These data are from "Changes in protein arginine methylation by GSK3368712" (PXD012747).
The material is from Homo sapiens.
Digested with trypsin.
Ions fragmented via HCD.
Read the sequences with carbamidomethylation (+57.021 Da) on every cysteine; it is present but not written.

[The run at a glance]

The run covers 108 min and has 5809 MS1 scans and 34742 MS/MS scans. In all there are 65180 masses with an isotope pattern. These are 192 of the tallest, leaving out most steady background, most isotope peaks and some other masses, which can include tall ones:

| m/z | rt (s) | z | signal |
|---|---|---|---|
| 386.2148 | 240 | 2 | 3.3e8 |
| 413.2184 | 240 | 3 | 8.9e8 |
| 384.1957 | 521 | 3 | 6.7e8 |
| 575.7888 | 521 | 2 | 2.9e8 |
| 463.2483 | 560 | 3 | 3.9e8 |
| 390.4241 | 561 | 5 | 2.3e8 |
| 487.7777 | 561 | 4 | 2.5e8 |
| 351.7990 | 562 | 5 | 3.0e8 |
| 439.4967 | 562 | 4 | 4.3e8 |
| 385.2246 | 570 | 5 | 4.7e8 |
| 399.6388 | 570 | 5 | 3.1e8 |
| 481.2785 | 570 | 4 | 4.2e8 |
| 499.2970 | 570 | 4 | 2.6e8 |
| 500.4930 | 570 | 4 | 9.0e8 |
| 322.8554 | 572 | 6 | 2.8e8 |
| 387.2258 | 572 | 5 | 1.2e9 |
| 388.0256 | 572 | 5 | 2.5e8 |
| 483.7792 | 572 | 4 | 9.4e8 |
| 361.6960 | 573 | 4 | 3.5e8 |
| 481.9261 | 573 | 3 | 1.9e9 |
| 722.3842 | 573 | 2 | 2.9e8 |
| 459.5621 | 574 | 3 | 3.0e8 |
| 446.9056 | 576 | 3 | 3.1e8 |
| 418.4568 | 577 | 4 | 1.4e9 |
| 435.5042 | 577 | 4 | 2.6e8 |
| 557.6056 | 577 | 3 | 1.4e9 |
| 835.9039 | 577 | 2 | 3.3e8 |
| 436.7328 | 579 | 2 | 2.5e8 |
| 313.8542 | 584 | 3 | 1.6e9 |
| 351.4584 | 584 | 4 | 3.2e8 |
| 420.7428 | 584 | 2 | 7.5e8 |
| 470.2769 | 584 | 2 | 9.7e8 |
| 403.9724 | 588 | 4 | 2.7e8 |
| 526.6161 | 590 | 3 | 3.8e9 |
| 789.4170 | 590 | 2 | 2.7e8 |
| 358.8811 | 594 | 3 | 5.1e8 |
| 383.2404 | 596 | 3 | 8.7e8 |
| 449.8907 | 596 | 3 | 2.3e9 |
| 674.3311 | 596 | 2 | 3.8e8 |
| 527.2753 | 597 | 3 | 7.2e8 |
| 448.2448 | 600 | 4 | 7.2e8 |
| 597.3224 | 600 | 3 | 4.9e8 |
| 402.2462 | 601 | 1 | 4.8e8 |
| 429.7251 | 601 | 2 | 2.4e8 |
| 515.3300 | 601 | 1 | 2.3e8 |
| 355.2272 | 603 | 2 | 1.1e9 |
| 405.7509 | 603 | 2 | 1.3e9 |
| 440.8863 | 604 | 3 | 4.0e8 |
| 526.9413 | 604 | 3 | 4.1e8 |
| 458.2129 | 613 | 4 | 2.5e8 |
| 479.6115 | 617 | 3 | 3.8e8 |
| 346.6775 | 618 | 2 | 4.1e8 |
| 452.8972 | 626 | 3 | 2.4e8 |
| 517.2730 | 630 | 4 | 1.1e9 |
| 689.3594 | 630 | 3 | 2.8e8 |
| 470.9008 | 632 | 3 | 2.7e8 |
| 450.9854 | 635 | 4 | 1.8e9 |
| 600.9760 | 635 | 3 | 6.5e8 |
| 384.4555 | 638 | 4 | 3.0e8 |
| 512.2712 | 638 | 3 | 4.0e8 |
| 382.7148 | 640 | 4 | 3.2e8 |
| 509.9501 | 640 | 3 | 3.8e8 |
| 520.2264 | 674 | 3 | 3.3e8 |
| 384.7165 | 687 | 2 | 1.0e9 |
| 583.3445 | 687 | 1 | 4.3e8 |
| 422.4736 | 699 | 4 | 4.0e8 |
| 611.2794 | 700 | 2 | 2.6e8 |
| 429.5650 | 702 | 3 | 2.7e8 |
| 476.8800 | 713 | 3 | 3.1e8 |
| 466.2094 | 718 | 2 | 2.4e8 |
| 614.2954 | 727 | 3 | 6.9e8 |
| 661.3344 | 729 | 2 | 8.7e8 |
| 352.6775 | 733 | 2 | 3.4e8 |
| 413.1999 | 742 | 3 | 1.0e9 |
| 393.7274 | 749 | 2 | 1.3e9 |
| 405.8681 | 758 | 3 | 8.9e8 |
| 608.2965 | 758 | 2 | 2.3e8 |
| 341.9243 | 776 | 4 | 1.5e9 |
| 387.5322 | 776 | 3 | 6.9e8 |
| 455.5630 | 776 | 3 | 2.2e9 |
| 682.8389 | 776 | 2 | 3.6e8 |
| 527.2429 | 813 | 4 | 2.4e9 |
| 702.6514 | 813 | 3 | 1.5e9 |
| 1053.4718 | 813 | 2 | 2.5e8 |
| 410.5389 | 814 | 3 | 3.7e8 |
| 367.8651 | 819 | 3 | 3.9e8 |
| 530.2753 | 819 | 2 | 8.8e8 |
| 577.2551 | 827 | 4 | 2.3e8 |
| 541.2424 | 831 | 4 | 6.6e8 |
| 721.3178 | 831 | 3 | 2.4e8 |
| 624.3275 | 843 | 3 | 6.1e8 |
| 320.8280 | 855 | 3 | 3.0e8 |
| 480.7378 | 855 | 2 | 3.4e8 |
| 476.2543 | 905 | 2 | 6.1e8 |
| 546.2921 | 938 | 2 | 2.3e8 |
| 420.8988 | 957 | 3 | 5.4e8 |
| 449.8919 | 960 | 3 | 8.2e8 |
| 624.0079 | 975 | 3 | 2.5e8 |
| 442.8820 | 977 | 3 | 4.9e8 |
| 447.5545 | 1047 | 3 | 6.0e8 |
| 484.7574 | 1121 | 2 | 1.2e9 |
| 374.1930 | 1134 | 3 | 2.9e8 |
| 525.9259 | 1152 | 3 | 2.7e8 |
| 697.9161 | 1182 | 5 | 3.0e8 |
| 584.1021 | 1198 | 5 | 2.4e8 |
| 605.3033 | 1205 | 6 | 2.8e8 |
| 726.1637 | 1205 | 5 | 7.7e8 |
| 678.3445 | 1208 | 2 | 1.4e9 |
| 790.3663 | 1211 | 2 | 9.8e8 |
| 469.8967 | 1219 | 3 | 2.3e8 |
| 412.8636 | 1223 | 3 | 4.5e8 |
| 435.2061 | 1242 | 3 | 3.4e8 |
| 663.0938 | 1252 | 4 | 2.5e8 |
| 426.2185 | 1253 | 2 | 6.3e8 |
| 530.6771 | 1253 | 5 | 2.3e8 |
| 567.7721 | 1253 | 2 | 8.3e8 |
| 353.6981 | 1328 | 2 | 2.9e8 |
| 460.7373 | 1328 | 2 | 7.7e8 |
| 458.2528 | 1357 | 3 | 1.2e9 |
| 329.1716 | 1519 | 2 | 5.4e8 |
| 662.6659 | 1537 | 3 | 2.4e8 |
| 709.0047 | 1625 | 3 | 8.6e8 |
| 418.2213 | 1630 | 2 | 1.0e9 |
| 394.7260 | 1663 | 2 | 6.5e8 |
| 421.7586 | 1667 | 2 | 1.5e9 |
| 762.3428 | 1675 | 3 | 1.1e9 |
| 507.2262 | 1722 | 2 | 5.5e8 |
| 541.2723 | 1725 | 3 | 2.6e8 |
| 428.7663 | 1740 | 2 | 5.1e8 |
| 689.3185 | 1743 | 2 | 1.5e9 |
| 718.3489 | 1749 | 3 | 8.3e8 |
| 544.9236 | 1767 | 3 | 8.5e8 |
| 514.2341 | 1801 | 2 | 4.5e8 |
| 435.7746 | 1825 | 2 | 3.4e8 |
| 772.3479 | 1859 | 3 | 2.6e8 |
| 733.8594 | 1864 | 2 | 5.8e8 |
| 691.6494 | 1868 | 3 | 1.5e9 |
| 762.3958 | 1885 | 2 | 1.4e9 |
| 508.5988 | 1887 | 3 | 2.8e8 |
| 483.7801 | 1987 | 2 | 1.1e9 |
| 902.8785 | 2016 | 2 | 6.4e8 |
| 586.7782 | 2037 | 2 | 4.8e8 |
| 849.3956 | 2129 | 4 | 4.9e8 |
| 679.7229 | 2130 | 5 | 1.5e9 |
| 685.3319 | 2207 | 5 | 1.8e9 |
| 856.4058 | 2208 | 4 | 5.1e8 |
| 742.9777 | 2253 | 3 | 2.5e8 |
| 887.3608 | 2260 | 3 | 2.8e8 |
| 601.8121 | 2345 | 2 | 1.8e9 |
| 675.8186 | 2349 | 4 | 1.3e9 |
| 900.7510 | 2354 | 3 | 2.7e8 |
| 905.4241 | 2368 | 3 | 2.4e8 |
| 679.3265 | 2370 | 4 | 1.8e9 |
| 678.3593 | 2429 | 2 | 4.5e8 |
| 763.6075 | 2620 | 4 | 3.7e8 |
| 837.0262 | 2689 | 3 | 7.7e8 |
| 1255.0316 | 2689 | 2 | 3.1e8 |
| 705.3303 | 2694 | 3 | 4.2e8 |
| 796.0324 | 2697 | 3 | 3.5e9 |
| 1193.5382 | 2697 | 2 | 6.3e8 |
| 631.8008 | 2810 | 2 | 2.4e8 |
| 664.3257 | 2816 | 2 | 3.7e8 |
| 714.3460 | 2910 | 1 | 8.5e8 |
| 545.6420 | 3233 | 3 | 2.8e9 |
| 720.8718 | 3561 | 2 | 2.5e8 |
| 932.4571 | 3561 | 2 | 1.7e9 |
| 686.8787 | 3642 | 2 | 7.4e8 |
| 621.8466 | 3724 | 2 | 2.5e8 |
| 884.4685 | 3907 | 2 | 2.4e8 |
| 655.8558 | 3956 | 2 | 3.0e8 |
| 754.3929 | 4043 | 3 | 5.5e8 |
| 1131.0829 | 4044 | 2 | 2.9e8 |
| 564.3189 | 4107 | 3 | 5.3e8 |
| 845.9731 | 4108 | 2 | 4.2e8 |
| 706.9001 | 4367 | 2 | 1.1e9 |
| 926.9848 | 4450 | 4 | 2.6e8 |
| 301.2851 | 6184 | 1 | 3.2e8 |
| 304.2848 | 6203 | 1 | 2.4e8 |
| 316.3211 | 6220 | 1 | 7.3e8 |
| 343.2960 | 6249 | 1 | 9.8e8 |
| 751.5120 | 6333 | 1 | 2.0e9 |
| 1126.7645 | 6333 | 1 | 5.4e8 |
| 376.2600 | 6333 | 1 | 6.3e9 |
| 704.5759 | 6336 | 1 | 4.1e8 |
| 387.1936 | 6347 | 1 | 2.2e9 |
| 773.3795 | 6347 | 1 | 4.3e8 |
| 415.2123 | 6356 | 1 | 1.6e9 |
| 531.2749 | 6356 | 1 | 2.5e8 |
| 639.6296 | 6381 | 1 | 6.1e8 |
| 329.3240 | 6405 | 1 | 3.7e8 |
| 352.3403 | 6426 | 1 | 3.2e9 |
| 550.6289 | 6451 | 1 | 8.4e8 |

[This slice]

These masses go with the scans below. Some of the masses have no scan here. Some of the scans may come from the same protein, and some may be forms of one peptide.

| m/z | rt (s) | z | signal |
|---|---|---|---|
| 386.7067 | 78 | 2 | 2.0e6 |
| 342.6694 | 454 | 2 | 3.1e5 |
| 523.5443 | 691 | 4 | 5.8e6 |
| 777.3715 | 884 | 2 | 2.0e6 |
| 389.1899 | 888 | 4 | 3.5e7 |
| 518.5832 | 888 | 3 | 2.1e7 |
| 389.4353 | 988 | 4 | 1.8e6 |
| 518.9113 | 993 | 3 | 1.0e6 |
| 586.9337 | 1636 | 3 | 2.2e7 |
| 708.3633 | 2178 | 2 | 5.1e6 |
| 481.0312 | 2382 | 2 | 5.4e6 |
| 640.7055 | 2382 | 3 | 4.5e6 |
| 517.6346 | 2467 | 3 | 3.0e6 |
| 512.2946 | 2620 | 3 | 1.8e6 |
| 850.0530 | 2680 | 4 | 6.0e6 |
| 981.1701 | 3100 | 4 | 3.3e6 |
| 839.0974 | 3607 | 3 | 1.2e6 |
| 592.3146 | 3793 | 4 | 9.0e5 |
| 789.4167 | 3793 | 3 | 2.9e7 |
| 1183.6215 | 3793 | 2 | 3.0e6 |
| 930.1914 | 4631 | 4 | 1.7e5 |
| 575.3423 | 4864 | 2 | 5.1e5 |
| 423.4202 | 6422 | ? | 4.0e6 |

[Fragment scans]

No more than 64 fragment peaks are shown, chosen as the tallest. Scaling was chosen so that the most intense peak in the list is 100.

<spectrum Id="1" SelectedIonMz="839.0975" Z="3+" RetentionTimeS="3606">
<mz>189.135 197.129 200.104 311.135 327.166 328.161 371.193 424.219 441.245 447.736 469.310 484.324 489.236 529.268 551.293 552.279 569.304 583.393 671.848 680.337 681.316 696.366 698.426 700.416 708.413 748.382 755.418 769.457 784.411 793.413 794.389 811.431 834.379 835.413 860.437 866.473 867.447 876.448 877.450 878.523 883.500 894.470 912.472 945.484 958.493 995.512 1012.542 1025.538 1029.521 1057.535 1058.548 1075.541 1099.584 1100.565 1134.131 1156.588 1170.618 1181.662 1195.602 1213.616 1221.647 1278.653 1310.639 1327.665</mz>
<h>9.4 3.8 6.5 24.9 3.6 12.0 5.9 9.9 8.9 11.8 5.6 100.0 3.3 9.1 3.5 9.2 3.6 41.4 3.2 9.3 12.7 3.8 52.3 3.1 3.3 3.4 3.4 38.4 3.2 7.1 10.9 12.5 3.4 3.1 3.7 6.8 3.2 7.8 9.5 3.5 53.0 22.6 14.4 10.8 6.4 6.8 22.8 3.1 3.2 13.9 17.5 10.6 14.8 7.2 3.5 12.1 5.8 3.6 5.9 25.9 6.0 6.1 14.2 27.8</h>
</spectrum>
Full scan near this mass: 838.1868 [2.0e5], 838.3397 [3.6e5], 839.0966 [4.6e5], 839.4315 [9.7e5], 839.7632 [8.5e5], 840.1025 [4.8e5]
Interpreted peaks:
189.135  y1
484.324  y4
583.393  y5
698.426  y6
769.457  y7
883.500  y8
1012.542  y9
1099.584  y10
1156.588  y11
1213.616  y12
1327.665  y13
200.104  b2
328.161  b3
441.245  b4
569.304  b5
811.431  b7
912.472  b8
1075.541  b9
866.473  y8-NH3
995.512  y9-NH3
1195.602  y12-H2O
1310.639  y13-NH3
311.135  b3-NH3
424.219  b4-NH3
551.293  b5-H2O
552.279  b5-NH3
680.337  b6-H2O
681.316  b6-NH3
793.413  b7-H2O
894.470  b8-H2O
1057.535  b9-H2O
1170.618  b10-H2O
197.129  VP internal
371.193  LQE internal
Putative peptide: QAQLQELTYLNGGSENADVPVVR[+14.0157] [99%]

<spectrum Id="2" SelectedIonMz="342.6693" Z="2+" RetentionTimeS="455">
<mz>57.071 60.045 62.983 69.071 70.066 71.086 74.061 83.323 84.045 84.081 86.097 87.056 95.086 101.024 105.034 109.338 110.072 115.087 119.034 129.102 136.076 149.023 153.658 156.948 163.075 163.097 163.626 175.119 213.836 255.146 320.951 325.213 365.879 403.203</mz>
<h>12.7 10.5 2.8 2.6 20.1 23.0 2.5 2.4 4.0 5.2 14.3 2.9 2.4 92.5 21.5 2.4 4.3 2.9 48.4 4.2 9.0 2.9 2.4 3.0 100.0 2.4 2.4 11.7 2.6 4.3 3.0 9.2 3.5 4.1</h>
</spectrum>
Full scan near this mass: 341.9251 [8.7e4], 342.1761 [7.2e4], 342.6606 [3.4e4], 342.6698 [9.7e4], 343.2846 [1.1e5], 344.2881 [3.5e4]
Interpreted peaks: none
Putative peptide: no reliable match

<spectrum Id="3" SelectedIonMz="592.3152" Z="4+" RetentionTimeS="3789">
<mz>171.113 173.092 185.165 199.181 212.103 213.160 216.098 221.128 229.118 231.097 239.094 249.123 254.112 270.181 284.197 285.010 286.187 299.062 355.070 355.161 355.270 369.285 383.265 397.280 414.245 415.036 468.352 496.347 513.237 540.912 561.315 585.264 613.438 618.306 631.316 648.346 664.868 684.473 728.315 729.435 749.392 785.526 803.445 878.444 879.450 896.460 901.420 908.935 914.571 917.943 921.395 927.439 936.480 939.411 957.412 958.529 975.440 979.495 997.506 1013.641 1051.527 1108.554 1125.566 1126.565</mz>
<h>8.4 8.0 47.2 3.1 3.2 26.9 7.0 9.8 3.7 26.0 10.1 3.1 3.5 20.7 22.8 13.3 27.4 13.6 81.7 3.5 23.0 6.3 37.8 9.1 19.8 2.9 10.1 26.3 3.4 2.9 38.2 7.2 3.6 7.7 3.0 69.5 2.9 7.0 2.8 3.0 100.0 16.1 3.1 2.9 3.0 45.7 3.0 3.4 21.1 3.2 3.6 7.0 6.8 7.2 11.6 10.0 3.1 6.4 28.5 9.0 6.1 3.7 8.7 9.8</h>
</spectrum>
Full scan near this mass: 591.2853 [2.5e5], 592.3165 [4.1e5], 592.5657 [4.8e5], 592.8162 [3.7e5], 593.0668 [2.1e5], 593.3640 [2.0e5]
Interpreted peaks:
286.187  y2
414.245  y3
561.315  y4
648.346  y5
749.392  y6
896.460  y7
997.506  y8
1125.566  y9
213.160  b2
270.181  b3
383.265  b4
496.347  b5
631.316  y5-NH3
878.444  y7-H2O
979.495  y8-H2O
618.306  y10-H2O++
927.439  y17-NH3++
185.165  a2
355.270  a4
468.352  a5
171.113  LG internal
216.098  SQ internal
221.128  TF-CO internal
249.123  TF internal
284.197  LGI internal
397.280  LGII internal
879.450  y7-H2O isotope
1126.565  y9 isotope
Putative peptide: VLGIIPSSTGTSQQTFTSFQPR[+14.0157] [99%]

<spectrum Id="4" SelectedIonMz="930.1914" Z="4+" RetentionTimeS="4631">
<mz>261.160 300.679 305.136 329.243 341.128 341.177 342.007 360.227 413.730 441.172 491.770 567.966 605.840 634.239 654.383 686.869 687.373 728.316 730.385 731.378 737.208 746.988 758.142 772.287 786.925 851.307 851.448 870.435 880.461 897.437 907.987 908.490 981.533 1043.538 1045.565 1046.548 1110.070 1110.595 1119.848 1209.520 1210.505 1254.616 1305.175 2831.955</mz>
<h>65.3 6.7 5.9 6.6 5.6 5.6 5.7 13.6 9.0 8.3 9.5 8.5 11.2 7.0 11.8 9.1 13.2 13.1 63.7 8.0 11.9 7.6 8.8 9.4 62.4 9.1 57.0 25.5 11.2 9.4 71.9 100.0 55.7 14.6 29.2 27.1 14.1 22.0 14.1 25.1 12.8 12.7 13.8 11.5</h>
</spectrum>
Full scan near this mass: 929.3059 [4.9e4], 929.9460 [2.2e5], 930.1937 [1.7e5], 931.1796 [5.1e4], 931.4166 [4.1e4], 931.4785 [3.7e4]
Interpreted peaks: none
Putative peptide: unknown

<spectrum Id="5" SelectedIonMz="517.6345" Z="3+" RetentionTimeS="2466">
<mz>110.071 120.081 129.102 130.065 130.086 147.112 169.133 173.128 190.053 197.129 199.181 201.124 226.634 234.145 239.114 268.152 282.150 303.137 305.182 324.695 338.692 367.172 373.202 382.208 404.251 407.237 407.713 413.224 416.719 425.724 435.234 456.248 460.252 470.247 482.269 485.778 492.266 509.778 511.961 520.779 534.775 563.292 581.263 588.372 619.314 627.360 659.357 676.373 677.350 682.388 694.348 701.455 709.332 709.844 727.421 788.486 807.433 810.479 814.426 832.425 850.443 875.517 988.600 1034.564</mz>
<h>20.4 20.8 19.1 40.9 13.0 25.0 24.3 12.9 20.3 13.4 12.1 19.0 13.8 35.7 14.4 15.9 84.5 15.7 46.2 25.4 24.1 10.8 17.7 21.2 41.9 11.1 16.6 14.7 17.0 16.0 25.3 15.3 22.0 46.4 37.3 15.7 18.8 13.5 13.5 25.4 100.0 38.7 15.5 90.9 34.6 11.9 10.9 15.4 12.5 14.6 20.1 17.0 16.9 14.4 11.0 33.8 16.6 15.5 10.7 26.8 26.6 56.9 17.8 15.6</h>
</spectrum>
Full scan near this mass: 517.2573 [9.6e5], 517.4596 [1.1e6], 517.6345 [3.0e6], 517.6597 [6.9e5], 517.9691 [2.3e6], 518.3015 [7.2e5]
Interpreted peaks:
147.112  y1
234.145  y2
305.182  y3
404.251  y4
588.372  y6
701.455  y7
788.486  y8
875.517  y9
988.600  y10
627.360  y12++
727.421  y14++
197.129  b2
435.234  b4
563.292  b5
282.150  b5++
676.373  b6
338.692  b6++
382.208  b7++
850.443  b8
425.724  b8++
482.269  b9++
1034.564  b10
129.102  y1-H2O
130.086  y1-NH3
659.357  b6-NH3
373.202  b7-H2O++
832.425  b8-H2O
416.719  b8-H2O++
169.133  a2
407.237  a4
511.961  precursor-NH3+++
173.128  VT-CO internal
201.124  VT internal
239.114  TH internal
367.172  THQ internal
110.071  imm H
Putative peptide: PVTHQLSSLALVASK [99%]

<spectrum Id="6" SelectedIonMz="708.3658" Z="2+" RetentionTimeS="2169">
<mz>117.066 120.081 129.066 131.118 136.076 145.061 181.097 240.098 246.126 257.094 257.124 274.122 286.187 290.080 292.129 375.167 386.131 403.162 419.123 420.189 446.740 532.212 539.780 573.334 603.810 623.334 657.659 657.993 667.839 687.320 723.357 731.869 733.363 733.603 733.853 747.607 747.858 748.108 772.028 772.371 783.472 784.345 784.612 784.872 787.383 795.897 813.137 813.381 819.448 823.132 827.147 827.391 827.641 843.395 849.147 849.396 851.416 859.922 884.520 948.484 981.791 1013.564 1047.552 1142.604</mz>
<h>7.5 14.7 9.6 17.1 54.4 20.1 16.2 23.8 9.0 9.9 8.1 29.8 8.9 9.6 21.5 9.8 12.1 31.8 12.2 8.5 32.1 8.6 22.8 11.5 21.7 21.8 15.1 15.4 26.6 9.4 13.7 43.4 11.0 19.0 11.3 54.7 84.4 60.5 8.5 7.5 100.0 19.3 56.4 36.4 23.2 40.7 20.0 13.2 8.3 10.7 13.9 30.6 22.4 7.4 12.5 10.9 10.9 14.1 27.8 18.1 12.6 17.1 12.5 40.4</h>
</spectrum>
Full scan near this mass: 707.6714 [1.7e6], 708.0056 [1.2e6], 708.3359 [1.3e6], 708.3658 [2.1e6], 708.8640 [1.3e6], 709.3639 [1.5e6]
Interpreted peaks:
286.187  y2
573.334  y5
783.472  y7
884.520  y8
1013.564  y9
1142.604  y10
274.122  b2
403.162  b3
532.212  b4
843.395  b7
246.126  a2
375.167  a3
419.123  CEE internal
Putative peptide: LCEETPITSVPR[+14.0157] [99%]

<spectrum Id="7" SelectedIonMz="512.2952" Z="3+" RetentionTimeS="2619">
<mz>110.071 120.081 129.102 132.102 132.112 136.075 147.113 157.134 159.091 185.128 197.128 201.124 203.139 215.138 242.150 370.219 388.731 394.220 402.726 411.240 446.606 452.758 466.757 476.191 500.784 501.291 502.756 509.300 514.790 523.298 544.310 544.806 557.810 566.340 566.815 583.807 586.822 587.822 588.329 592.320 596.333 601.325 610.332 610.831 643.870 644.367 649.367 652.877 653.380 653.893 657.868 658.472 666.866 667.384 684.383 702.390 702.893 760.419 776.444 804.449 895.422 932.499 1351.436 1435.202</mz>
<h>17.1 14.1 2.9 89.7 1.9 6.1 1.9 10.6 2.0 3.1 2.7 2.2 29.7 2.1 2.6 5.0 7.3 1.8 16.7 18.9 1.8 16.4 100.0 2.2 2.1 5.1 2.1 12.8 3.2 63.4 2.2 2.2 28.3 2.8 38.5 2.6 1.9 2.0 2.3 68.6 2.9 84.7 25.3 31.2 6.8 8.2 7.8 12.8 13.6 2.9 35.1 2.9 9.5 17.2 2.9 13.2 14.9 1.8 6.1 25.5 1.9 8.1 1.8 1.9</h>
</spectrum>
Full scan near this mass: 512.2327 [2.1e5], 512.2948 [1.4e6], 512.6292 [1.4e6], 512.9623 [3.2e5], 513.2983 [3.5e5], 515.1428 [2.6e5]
Interpreted peaks:
132.102  y1
203.139  y2
370.219  b4
566.340  b6
667.384  b7
804.449  b8
402.726  b8++
932.499  b9
466.757  b9++
523.298  b10++
566.815  b11++
610.332  b12++
666.866  b13++
702.390  b14++
185.128  y2-H2O
652.877  y12-NH3++
514.790  b10-NH3++
557.810  b11-H2O++
601.325  b12-H2O++
657.868  b13-H2O++
197.128  PV internal
201.124  VT internal
242.150  QL internal
110.071  imm H
610.831  b12++ isotope
653.380  y12-NH3++ isotope
702.893  b14++ isotope
Putative peptide: GGVRPVTHQLSSLAL [99%]

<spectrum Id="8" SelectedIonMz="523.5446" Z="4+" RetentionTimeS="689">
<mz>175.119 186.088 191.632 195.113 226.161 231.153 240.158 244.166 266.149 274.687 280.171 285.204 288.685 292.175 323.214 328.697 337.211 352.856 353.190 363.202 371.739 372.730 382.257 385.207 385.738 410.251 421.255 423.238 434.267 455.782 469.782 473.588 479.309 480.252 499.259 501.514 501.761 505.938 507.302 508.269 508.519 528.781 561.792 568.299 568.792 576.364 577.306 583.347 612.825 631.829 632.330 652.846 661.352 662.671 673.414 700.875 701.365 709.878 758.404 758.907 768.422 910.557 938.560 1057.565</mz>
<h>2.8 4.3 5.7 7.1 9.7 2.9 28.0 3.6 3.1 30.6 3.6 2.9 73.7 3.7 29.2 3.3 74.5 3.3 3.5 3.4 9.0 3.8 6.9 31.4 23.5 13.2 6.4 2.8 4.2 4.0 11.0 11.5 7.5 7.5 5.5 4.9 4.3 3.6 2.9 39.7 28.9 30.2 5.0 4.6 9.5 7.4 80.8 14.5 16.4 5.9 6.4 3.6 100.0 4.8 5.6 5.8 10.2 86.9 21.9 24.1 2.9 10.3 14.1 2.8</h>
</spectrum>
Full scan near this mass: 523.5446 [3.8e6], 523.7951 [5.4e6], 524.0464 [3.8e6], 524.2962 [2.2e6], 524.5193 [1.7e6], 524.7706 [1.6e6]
Interpreted peaks:
175.119  y1
480.252  y10++
528.781  y11++
352.856  y11+++
577.306  y12++
385.207  y12+++
612.825  y13++
661.352  y14++
709.878  y15++
473.588  y15+++
758.404  y16++
505.938  y16+++
285.204  b2
382.257  b3
191.632  b3++
479.309  b4
240.158  b4++
576.364  b5
288.685  b5++
673.414  b6
337.211  b6++
385.738  b7++
434.267  b8++
938.560  b9
469.782  b9++
568.299  y12-H2O++
568.792  y12-NH3++
700.875  y15-H2O++
701.365  y15-NH3++
231.153  b4-H2O++
280.171  b5-NH3++
328.697  b6-NH3++
910.557  a9
195.113  PP internal
266.149  PPA internal
363.202  PPPA internal
353.190  y11+++ isotope
758.907  y16++ isotope
Putative peptide: RKPPPPPPAPPSTSAPGR[+14.0157]GGR [95%]

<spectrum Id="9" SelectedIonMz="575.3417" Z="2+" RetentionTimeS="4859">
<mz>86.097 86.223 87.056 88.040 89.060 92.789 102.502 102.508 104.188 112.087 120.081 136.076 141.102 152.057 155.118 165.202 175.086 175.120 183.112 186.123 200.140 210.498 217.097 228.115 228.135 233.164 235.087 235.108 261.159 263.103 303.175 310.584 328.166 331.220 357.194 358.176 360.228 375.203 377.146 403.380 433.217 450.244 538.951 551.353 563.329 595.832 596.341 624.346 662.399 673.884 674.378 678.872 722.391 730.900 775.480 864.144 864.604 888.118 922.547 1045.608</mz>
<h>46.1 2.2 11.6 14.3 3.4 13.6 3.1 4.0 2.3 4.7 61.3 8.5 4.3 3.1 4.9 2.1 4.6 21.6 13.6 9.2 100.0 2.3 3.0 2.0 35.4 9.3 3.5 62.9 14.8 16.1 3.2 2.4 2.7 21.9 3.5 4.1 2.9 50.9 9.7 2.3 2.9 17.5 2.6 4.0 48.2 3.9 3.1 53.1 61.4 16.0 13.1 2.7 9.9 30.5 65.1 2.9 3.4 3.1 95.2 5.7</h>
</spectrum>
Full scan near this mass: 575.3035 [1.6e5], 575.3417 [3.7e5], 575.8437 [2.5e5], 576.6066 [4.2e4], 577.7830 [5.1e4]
Interpreted peaks:
175.120  y1
303.175  y2
450.244  y3
563.329  y4
662.399  y5
775.480  y6
922.547  y7
228.135  b2
375.203  b3
433.217  y3-NH3
357.194  b3-H2O
358.176  b3-NH3
87.056  a1
200.140  a2
233.164  LF-CO internal
261.159  LF internal
360.228  FLV internal
86.097  imm L/I
112.087  imm R-NH3
120.081  imm F
Putative peptide: NLFLVIFQR [99%]

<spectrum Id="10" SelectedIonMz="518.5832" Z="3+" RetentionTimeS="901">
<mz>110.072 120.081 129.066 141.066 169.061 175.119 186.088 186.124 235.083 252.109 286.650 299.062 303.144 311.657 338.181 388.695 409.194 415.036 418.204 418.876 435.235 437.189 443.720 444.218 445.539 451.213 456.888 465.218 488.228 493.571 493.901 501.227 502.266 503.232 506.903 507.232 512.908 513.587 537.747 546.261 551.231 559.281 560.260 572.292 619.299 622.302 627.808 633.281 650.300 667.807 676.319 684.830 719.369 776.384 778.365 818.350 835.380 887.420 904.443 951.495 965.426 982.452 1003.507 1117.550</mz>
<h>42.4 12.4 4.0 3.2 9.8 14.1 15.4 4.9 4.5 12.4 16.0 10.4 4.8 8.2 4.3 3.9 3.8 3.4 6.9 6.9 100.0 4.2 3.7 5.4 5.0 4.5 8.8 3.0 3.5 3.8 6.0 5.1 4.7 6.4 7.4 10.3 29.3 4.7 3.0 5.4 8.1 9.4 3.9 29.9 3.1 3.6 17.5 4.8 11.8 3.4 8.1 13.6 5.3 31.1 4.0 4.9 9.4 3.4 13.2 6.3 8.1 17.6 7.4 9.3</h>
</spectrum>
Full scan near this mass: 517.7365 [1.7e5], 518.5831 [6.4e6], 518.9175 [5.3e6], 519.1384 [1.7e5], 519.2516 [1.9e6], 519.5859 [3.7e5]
Interpreted peaks:
175.119  y1
338.181  y2
435.235  y3
572.292  y4
286.650  y4++
719.369  y5
776.384  y6
388.695  y6++
904.443  y7
1003.507  y8
1117.550  y9
559.281  y9++
627.808  y10++
418.876  y10+++
684.830  y11++
456.888  y11+++
186.088  b2
437.189  b4
551.231  b5
650.300  b6
778.365  b7
835.380  b8
982.452  b9
560.260  b10++
418.204  y3-NH3
887.420  y7-NH3
619.299  y10-NH3++
676.319  y11-NH3++
169.061  b2-NH3
633.281  b6-NH3
818.350  b8-NH3
409.194  b8-H2O++
965.426  b9-NH3
622.302  a6
512.908  precursor-NH3+++
252.109  NH internal
465.218  NHNV internal
110.072  imm H
120.081  imm F
Putative peptide: GQNHNVQGFHPYR [99%]

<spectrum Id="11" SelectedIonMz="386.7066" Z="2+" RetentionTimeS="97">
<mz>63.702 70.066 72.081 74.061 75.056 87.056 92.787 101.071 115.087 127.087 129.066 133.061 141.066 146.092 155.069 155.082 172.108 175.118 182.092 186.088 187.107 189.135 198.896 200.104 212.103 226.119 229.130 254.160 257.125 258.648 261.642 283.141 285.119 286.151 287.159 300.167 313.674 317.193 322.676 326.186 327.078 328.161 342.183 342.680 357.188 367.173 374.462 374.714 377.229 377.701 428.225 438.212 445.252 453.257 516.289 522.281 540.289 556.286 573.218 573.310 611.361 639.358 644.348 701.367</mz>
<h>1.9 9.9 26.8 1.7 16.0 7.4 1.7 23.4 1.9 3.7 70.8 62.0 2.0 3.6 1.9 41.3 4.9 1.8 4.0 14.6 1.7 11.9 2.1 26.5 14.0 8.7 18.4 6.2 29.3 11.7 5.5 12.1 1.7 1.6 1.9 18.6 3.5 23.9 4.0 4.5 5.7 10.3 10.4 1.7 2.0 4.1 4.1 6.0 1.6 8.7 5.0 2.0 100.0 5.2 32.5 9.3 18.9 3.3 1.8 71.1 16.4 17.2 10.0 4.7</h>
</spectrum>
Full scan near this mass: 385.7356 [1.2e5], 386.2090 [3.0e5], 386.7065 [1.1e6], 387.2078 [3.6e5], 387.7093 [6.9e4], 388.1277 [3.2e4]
Interpreted peaks:
189.135  y1
317.193  y3
445.252  y5
516.289  y6
258.648  y6++
573.310  y7
287.159  y7++
644.348  y8
322.676  y8++
701.367  y9
129.066  b2
200.104  b3
257.125  b4
328.161  b5
300.167  y3-NH3
428.225  y5-NH3
556.286  y7-NH3
182.092  b3-H2O
367.173  b6-H2O
438.212  b7-H2O
101.071  a2
172.108  a3
229.130  a4
377.701  precursor-H2O++
186.088  GAG internal
Putative peptide: AGAGAGAGAR[+14.0157] [99%]

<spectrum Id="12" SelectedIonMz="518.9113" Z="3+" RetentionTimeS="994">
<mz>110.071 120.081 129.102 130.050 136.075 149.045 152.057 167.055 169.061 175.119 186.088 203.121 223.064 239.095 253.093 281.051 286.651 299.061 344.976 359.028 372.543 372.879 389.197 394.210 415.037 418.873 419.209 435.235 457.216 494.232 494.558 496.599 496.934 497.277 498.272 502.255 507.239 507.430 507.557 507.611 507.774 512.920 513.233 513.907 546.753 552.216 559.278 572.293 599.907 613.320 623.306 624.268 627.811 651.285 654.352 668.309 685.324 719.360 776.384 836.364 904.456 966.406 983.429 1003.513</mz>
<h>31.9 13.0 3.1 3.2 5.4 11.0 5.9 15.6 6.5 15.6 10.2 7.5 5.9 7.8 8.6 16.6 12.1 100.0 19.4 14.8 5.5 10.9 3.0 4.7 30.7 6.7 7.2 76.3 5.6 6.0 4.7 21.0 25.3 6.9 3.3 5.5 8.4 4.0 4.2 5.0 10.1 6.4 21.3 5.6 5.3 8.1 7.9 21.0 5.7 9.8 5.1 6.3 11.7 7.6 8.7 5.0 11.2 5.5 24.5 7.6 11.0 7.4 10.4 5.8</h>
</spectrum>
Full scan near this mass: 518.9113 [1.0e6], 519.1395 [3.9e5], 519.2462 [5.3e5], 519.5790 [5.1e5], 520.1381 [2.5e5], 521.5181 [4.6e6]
Against scan 10, this peptide measures about 0.98 Da heavier. Shared peaks include scan 10's y4, y4++, y5, y6, y8, y9++, y10++ and y10+++. Moved by the same mass, divided by the ion's charge: that scan's b5 to 552.216, b6 to 651.285, b8 to 836.364, b9 to 983.429, y11++ to 685.324.
Interpreted peaks:
175.119  y1
435.235  y3
572.293  y4
286.651  y4++
719.360  y5
776.384  y6
1003.513  y8
502.255  y8++
559.278  y9++
627.811  y10++
418.873  y10+++
685.324  y11++
457.216  y11+++
186.088  b2
552.216  b5
651.285  b6
836.364  b8
983.429  b9
169.061  b2-NH3
966.406  b9-NH3
513.233  precursor-NH3+++
253.093  N[+0.9840]H internal
110.071  imm H
120.081  imm F
136.075  imm Y
419.209  y10+++ isotope
Putative peptide: GQN[+0.9840]HNVQGFHPYR [98%]

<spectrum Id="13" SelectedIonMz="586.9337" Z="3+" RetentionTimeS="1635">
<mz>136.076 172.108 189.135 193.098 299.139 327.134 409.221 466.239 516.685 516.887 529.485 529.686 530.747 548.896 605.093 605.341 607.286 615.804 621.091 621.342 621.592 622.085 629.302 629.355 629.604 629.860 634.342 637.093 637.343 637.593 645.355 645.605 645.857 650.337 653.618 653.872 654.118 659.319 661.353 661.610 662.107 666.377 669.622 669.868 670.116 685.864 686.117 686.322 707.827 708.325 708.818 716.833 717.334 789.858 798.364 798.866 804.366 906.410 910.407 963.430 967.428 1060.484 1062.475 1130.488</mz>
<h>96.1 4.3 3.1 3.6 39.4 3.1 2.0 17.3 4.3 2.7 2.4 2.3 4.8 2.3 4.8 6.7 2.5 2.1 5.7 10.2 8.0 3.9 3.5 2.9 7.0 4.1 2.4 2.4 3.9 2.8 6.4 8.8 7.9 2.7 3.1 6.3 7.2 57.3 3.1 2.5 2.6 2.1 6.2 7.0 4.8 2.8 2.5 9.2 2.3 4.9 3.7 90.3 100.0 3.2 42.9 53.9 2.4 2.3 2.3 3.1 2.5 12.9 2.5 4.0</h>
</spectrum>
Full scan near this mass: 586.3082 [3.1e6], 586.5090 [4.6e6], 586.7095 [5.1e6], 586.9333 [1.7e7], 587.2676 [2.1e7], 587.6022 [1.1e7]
Interpreted peaks:
189.135  y1
409.221  y3
466.239  y4
629.302  y5
686.322  y6
906.410  y8
963.430  y9
1060.484  y10
530.747  y10++
615.804  y11++
659.319  y12++
716.833  y13++
798.364  y14++
327.134  b2
910.407  b8
1130.488  b10
172.108  y1-NH3
607.286  y11-NH3++
707.827  y13-H2O++
708.325  y13-NH3++
789.858  y14-NH3++
299.139  a2
136.076  imm Y
717.334  y13++ isotope
798.866  y14++ isotope
Putative peptide: YYDSR[+14.0157]PGGYGYGYGR[+14.0157] [90%]

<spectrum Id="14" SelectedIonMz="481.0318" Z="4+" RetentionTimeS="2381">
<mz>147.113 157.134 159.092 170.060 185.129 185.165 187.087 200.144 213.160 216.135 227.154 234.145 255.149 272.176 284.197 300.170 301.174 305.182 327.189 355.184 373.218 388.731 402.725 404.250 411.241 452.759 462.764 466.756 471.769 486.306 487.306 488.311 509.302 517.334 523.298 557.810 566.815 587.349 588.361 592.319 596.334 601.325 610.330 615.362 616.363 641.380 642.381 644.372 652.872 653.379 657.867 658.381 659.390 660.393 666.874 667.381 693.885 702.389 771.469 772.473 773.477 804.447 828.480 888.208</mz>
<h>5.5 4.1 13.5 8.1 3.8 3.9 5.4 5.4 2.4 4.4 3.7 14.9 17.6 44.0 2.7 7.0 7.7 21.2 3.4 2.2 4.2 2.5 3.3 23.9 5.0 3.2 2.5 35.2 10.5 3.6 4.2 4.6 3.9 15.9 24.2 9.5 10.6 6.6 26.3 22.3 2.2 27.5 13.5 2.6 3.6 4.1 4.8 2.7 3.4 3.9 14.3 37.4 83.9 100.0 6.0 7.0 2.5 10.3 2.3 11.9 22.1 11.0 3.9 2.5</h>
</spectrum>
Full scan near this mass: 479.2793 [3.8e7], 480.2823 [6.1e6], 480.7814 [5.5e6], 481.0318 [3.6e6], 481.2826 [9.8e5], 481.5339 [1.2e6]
Interpreted peaks:
147.113  y1
234.145  y2
305.182  y3
404.250  y4
517.334  y5
667.381  b7
804.447  b8
402.725  b8++
466.756  b9++
523.298  b10++
566.815  b11++
610.330  b12++
666.874  b13++
702.389  b14++
216.135  y2-H2O
557.810  b11-H2O++
601.325  b12-H2O++
657.867  b13-H2O++
284.197  ALV internal
Putative peptide: GGVRPVTHQLSSLALVASK isolated at M+1 [99%]

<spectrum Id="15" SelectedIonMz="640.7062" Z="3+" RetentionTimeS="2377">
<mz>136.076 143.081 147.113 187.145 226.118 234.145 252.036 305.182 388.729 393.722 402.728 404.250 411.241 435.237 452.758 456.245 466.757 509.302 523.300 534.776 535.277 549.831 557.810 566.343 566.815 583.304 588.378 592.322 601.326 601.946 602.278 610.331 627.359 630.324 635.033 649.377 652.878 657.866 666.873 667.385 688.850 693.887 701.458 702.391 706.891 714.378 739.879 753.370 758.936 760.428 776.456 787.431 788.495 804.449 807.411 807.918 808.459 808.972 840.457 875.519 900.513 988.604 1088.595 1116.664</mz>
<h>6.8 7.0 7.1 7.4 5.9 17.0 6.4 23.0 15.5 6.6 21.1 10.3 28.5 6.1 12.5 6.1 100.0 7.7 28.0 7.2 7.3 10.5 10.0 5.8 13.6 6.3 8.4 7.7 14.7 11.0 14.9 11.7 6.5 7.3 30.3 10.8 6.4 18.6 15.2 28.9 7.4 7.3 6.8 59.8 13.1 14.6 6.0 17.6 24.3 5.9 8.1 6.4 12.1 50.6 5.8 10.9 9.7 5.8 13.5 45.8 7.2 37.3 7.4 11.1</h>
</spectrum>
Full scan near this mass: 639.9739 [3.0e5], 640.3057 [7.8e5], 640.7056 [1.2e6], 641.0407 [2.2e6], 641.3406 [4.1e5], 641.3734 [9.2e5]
Against scan 5, the neutral mass is about 369.22 Da heavier. The peaks in common include that scan's y3, y4, y6, y7, y8, y9, y10 and y12++. Shifted by that mass, divided by the ion's charge: that scan's b2 to 566.343 (b6 here), b4 to 804.449 (b8 here), b5++ to 466.757 (b9++ here), b6++ to 523.300 (b10++ here), b7++ to 566.815 (b11++ here).
Interpreted peaks:
147.113  y1
234.145  y2
305.182  y3
404.250  y4
588.378  y6
701.458  y7
788.495  y8
875.519  y9
988.604  y10
1116.664  y11
627.359  y12++
566.343  b6
667.385  b7
804.449  b8
402.728  b8++
466.757  b9++
523.300  b10++
566.815  b11++
610.331  b12++
666.873  b13++
702.391  b14++
758.936  b15++
549.831  y11-H2O++
649.377  b7-H2O
393.722  b8-H2O++
557.810  b11-H2O++
601.326  b12-H2O++
657.866  b13-H2O++
776.456  a8
635.033  precursor-NH3+++
435.237  PVTH internal
Putative peptide: GGVRPVTHQLSSLALVASK [99%]

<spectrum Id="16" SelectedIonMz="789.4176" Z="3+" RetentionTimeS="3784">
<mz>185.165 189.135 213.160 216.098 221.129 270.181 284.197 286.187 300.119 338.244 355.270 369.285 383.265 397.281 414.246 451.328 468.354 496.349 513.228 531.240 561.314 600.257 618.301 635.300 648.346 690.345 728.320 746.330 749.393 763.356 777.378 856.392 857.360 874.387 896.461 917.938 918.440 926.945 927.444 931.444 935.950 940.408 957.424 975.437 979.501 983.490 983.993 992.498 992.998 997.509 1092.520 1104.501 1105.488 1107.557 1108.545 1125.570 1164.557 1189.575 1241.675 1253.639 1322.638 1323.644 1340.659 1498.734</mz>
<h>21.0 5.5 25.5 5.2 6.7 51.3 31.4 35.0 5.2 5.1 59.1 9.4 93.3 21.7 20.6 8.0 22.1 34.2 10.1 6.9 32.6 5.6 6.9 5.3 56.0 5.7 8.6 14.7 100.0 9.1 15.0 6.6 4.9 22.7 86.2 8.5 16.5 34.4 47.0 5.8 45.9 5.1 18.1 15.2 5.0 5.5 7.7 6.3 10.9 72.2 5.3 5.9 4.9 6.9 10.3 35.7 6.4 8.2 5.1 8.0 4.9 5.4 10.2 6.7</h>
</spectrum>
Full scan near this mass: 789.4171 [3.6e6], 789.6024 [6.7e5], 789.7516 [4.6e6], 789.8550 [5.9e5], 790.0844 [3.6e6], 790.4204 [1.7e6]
Same neutral mass as scan 3, in a different charge state and at about the same time. The peaks in common include that scan's y2, y3, y4, y5, y6, y7, y8 and y9.
Interpreted peaks:
189.135  y1
286.187  y2
414.246  y3
561.314  y4
648.346  y5
749.393  y6
896.461  y7
997.509  y8
1125.570  y9
1253.639  y10
1340.659  y11
1498.734  y13
935.950  y17++
992.498  y18++
213.160  b2
270.181  b3
383.265  b4
496.349  b5
1241.675  b13
979.501  y8-H2O
1107.557  y9-H2O
1108.545  y9-NH3
1322.638  y11-H2O
1323.644  y11-NH3
926.945  y17-H2O++
927.444  y17-NH3++
983.490  y18-H2O++
185.165  a2
355.270  a4
468.354  a5
216.098  SQ internal
284.197  LGI internal
397.281  LGII internal
531.240  PSSTGT internal
983.993  y18-H2O++ isotope
992.998  y18++ isotope
Putative peptide: VLGIIPSSTGTSQQTFTSFQPR[+14.0157] [99%]

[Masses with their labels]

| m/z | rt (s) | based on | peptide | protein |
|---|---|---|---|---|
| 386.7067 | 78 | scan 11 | AGAGAGAGAR[+14.0157] | MTCH1 (or a close relative) |
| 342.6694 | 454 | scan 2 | unassigned | - |
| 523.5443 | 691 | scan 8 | RKPPPPPPAPPSTSAPGR[+14.0157]GGR | BPTF |
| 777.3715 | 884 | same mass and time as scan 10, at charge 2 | GQNHNVQGFHPYR | DAZAP1 |
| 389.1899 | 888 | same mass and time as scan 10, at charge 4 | GQNHNVQGFHPYR | DAZAP1 |
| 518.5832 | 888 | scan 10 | GQNHNVQGFHPYR | DAZAP1 |
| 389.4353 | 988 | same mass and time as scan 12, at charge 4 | GQN[+0.9840]HNVQGFHPYR | DAZAP1 |
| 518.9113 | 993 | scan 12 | GQN[+0.9840]HNVQGFHPYR | DAZAP1 |
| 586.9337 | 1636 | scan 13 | YYDSR[+14.0157]PGGYGYGYGR[+14.0157] | RBM3 |
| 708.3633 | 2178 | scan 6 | LCEETPITSVPR[+14.0157] | GMIP |
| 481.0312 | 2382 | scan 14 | GGVRPVTHQLSSLALVASK isolated at M+1 | GMIP |
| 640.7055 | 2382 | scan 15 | GGVRPVTHQLSSLALVASK | GMIP |
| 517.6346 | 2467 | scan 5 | PVTHQLSSLALVASK | GMIP |
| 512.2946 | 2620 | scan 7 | GGVRPVTHQLSSLAL | GMIP |
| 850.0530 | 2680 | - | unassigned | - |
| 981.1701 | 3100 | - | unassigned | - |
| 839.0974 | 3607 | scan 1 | QAQLQELTYLNGGSENADVPVVR[+14.0157] | KHDRBS3 |
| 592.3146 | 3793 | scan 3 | VLGIIPSSTGTSQQTFTSFQPR[+14.0157] | BPTF |
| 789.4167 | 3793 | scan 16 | VLGIIPSSTGTSQQTFTSFQPR[+14.0157] | BPTF |
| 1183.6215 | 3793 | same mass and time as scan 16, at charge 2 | VLGIIPSSTGTSQQTFTSFQPR[+14.0157] | BPTF |
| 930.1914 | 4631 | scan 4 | unassigned | - |
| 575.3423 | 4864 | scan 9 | NLFLVIFQR | NCBP1 |
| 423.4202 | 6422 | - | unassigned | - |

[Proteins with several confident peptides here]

- Scans 3, 8 and 16: 2 peptides of Nucleosome-remodeling factor subunit BPTF (BPTF, Q12830). These scans cover residues 75-95 and 2134-2155 of its 3046 residues.
- Scans 5, 6, 7, 14 and 15: 4 peptides of GEM-interacting protein (GMIP, Q9P107). These scans cover residues 875-905 of its 970 residues.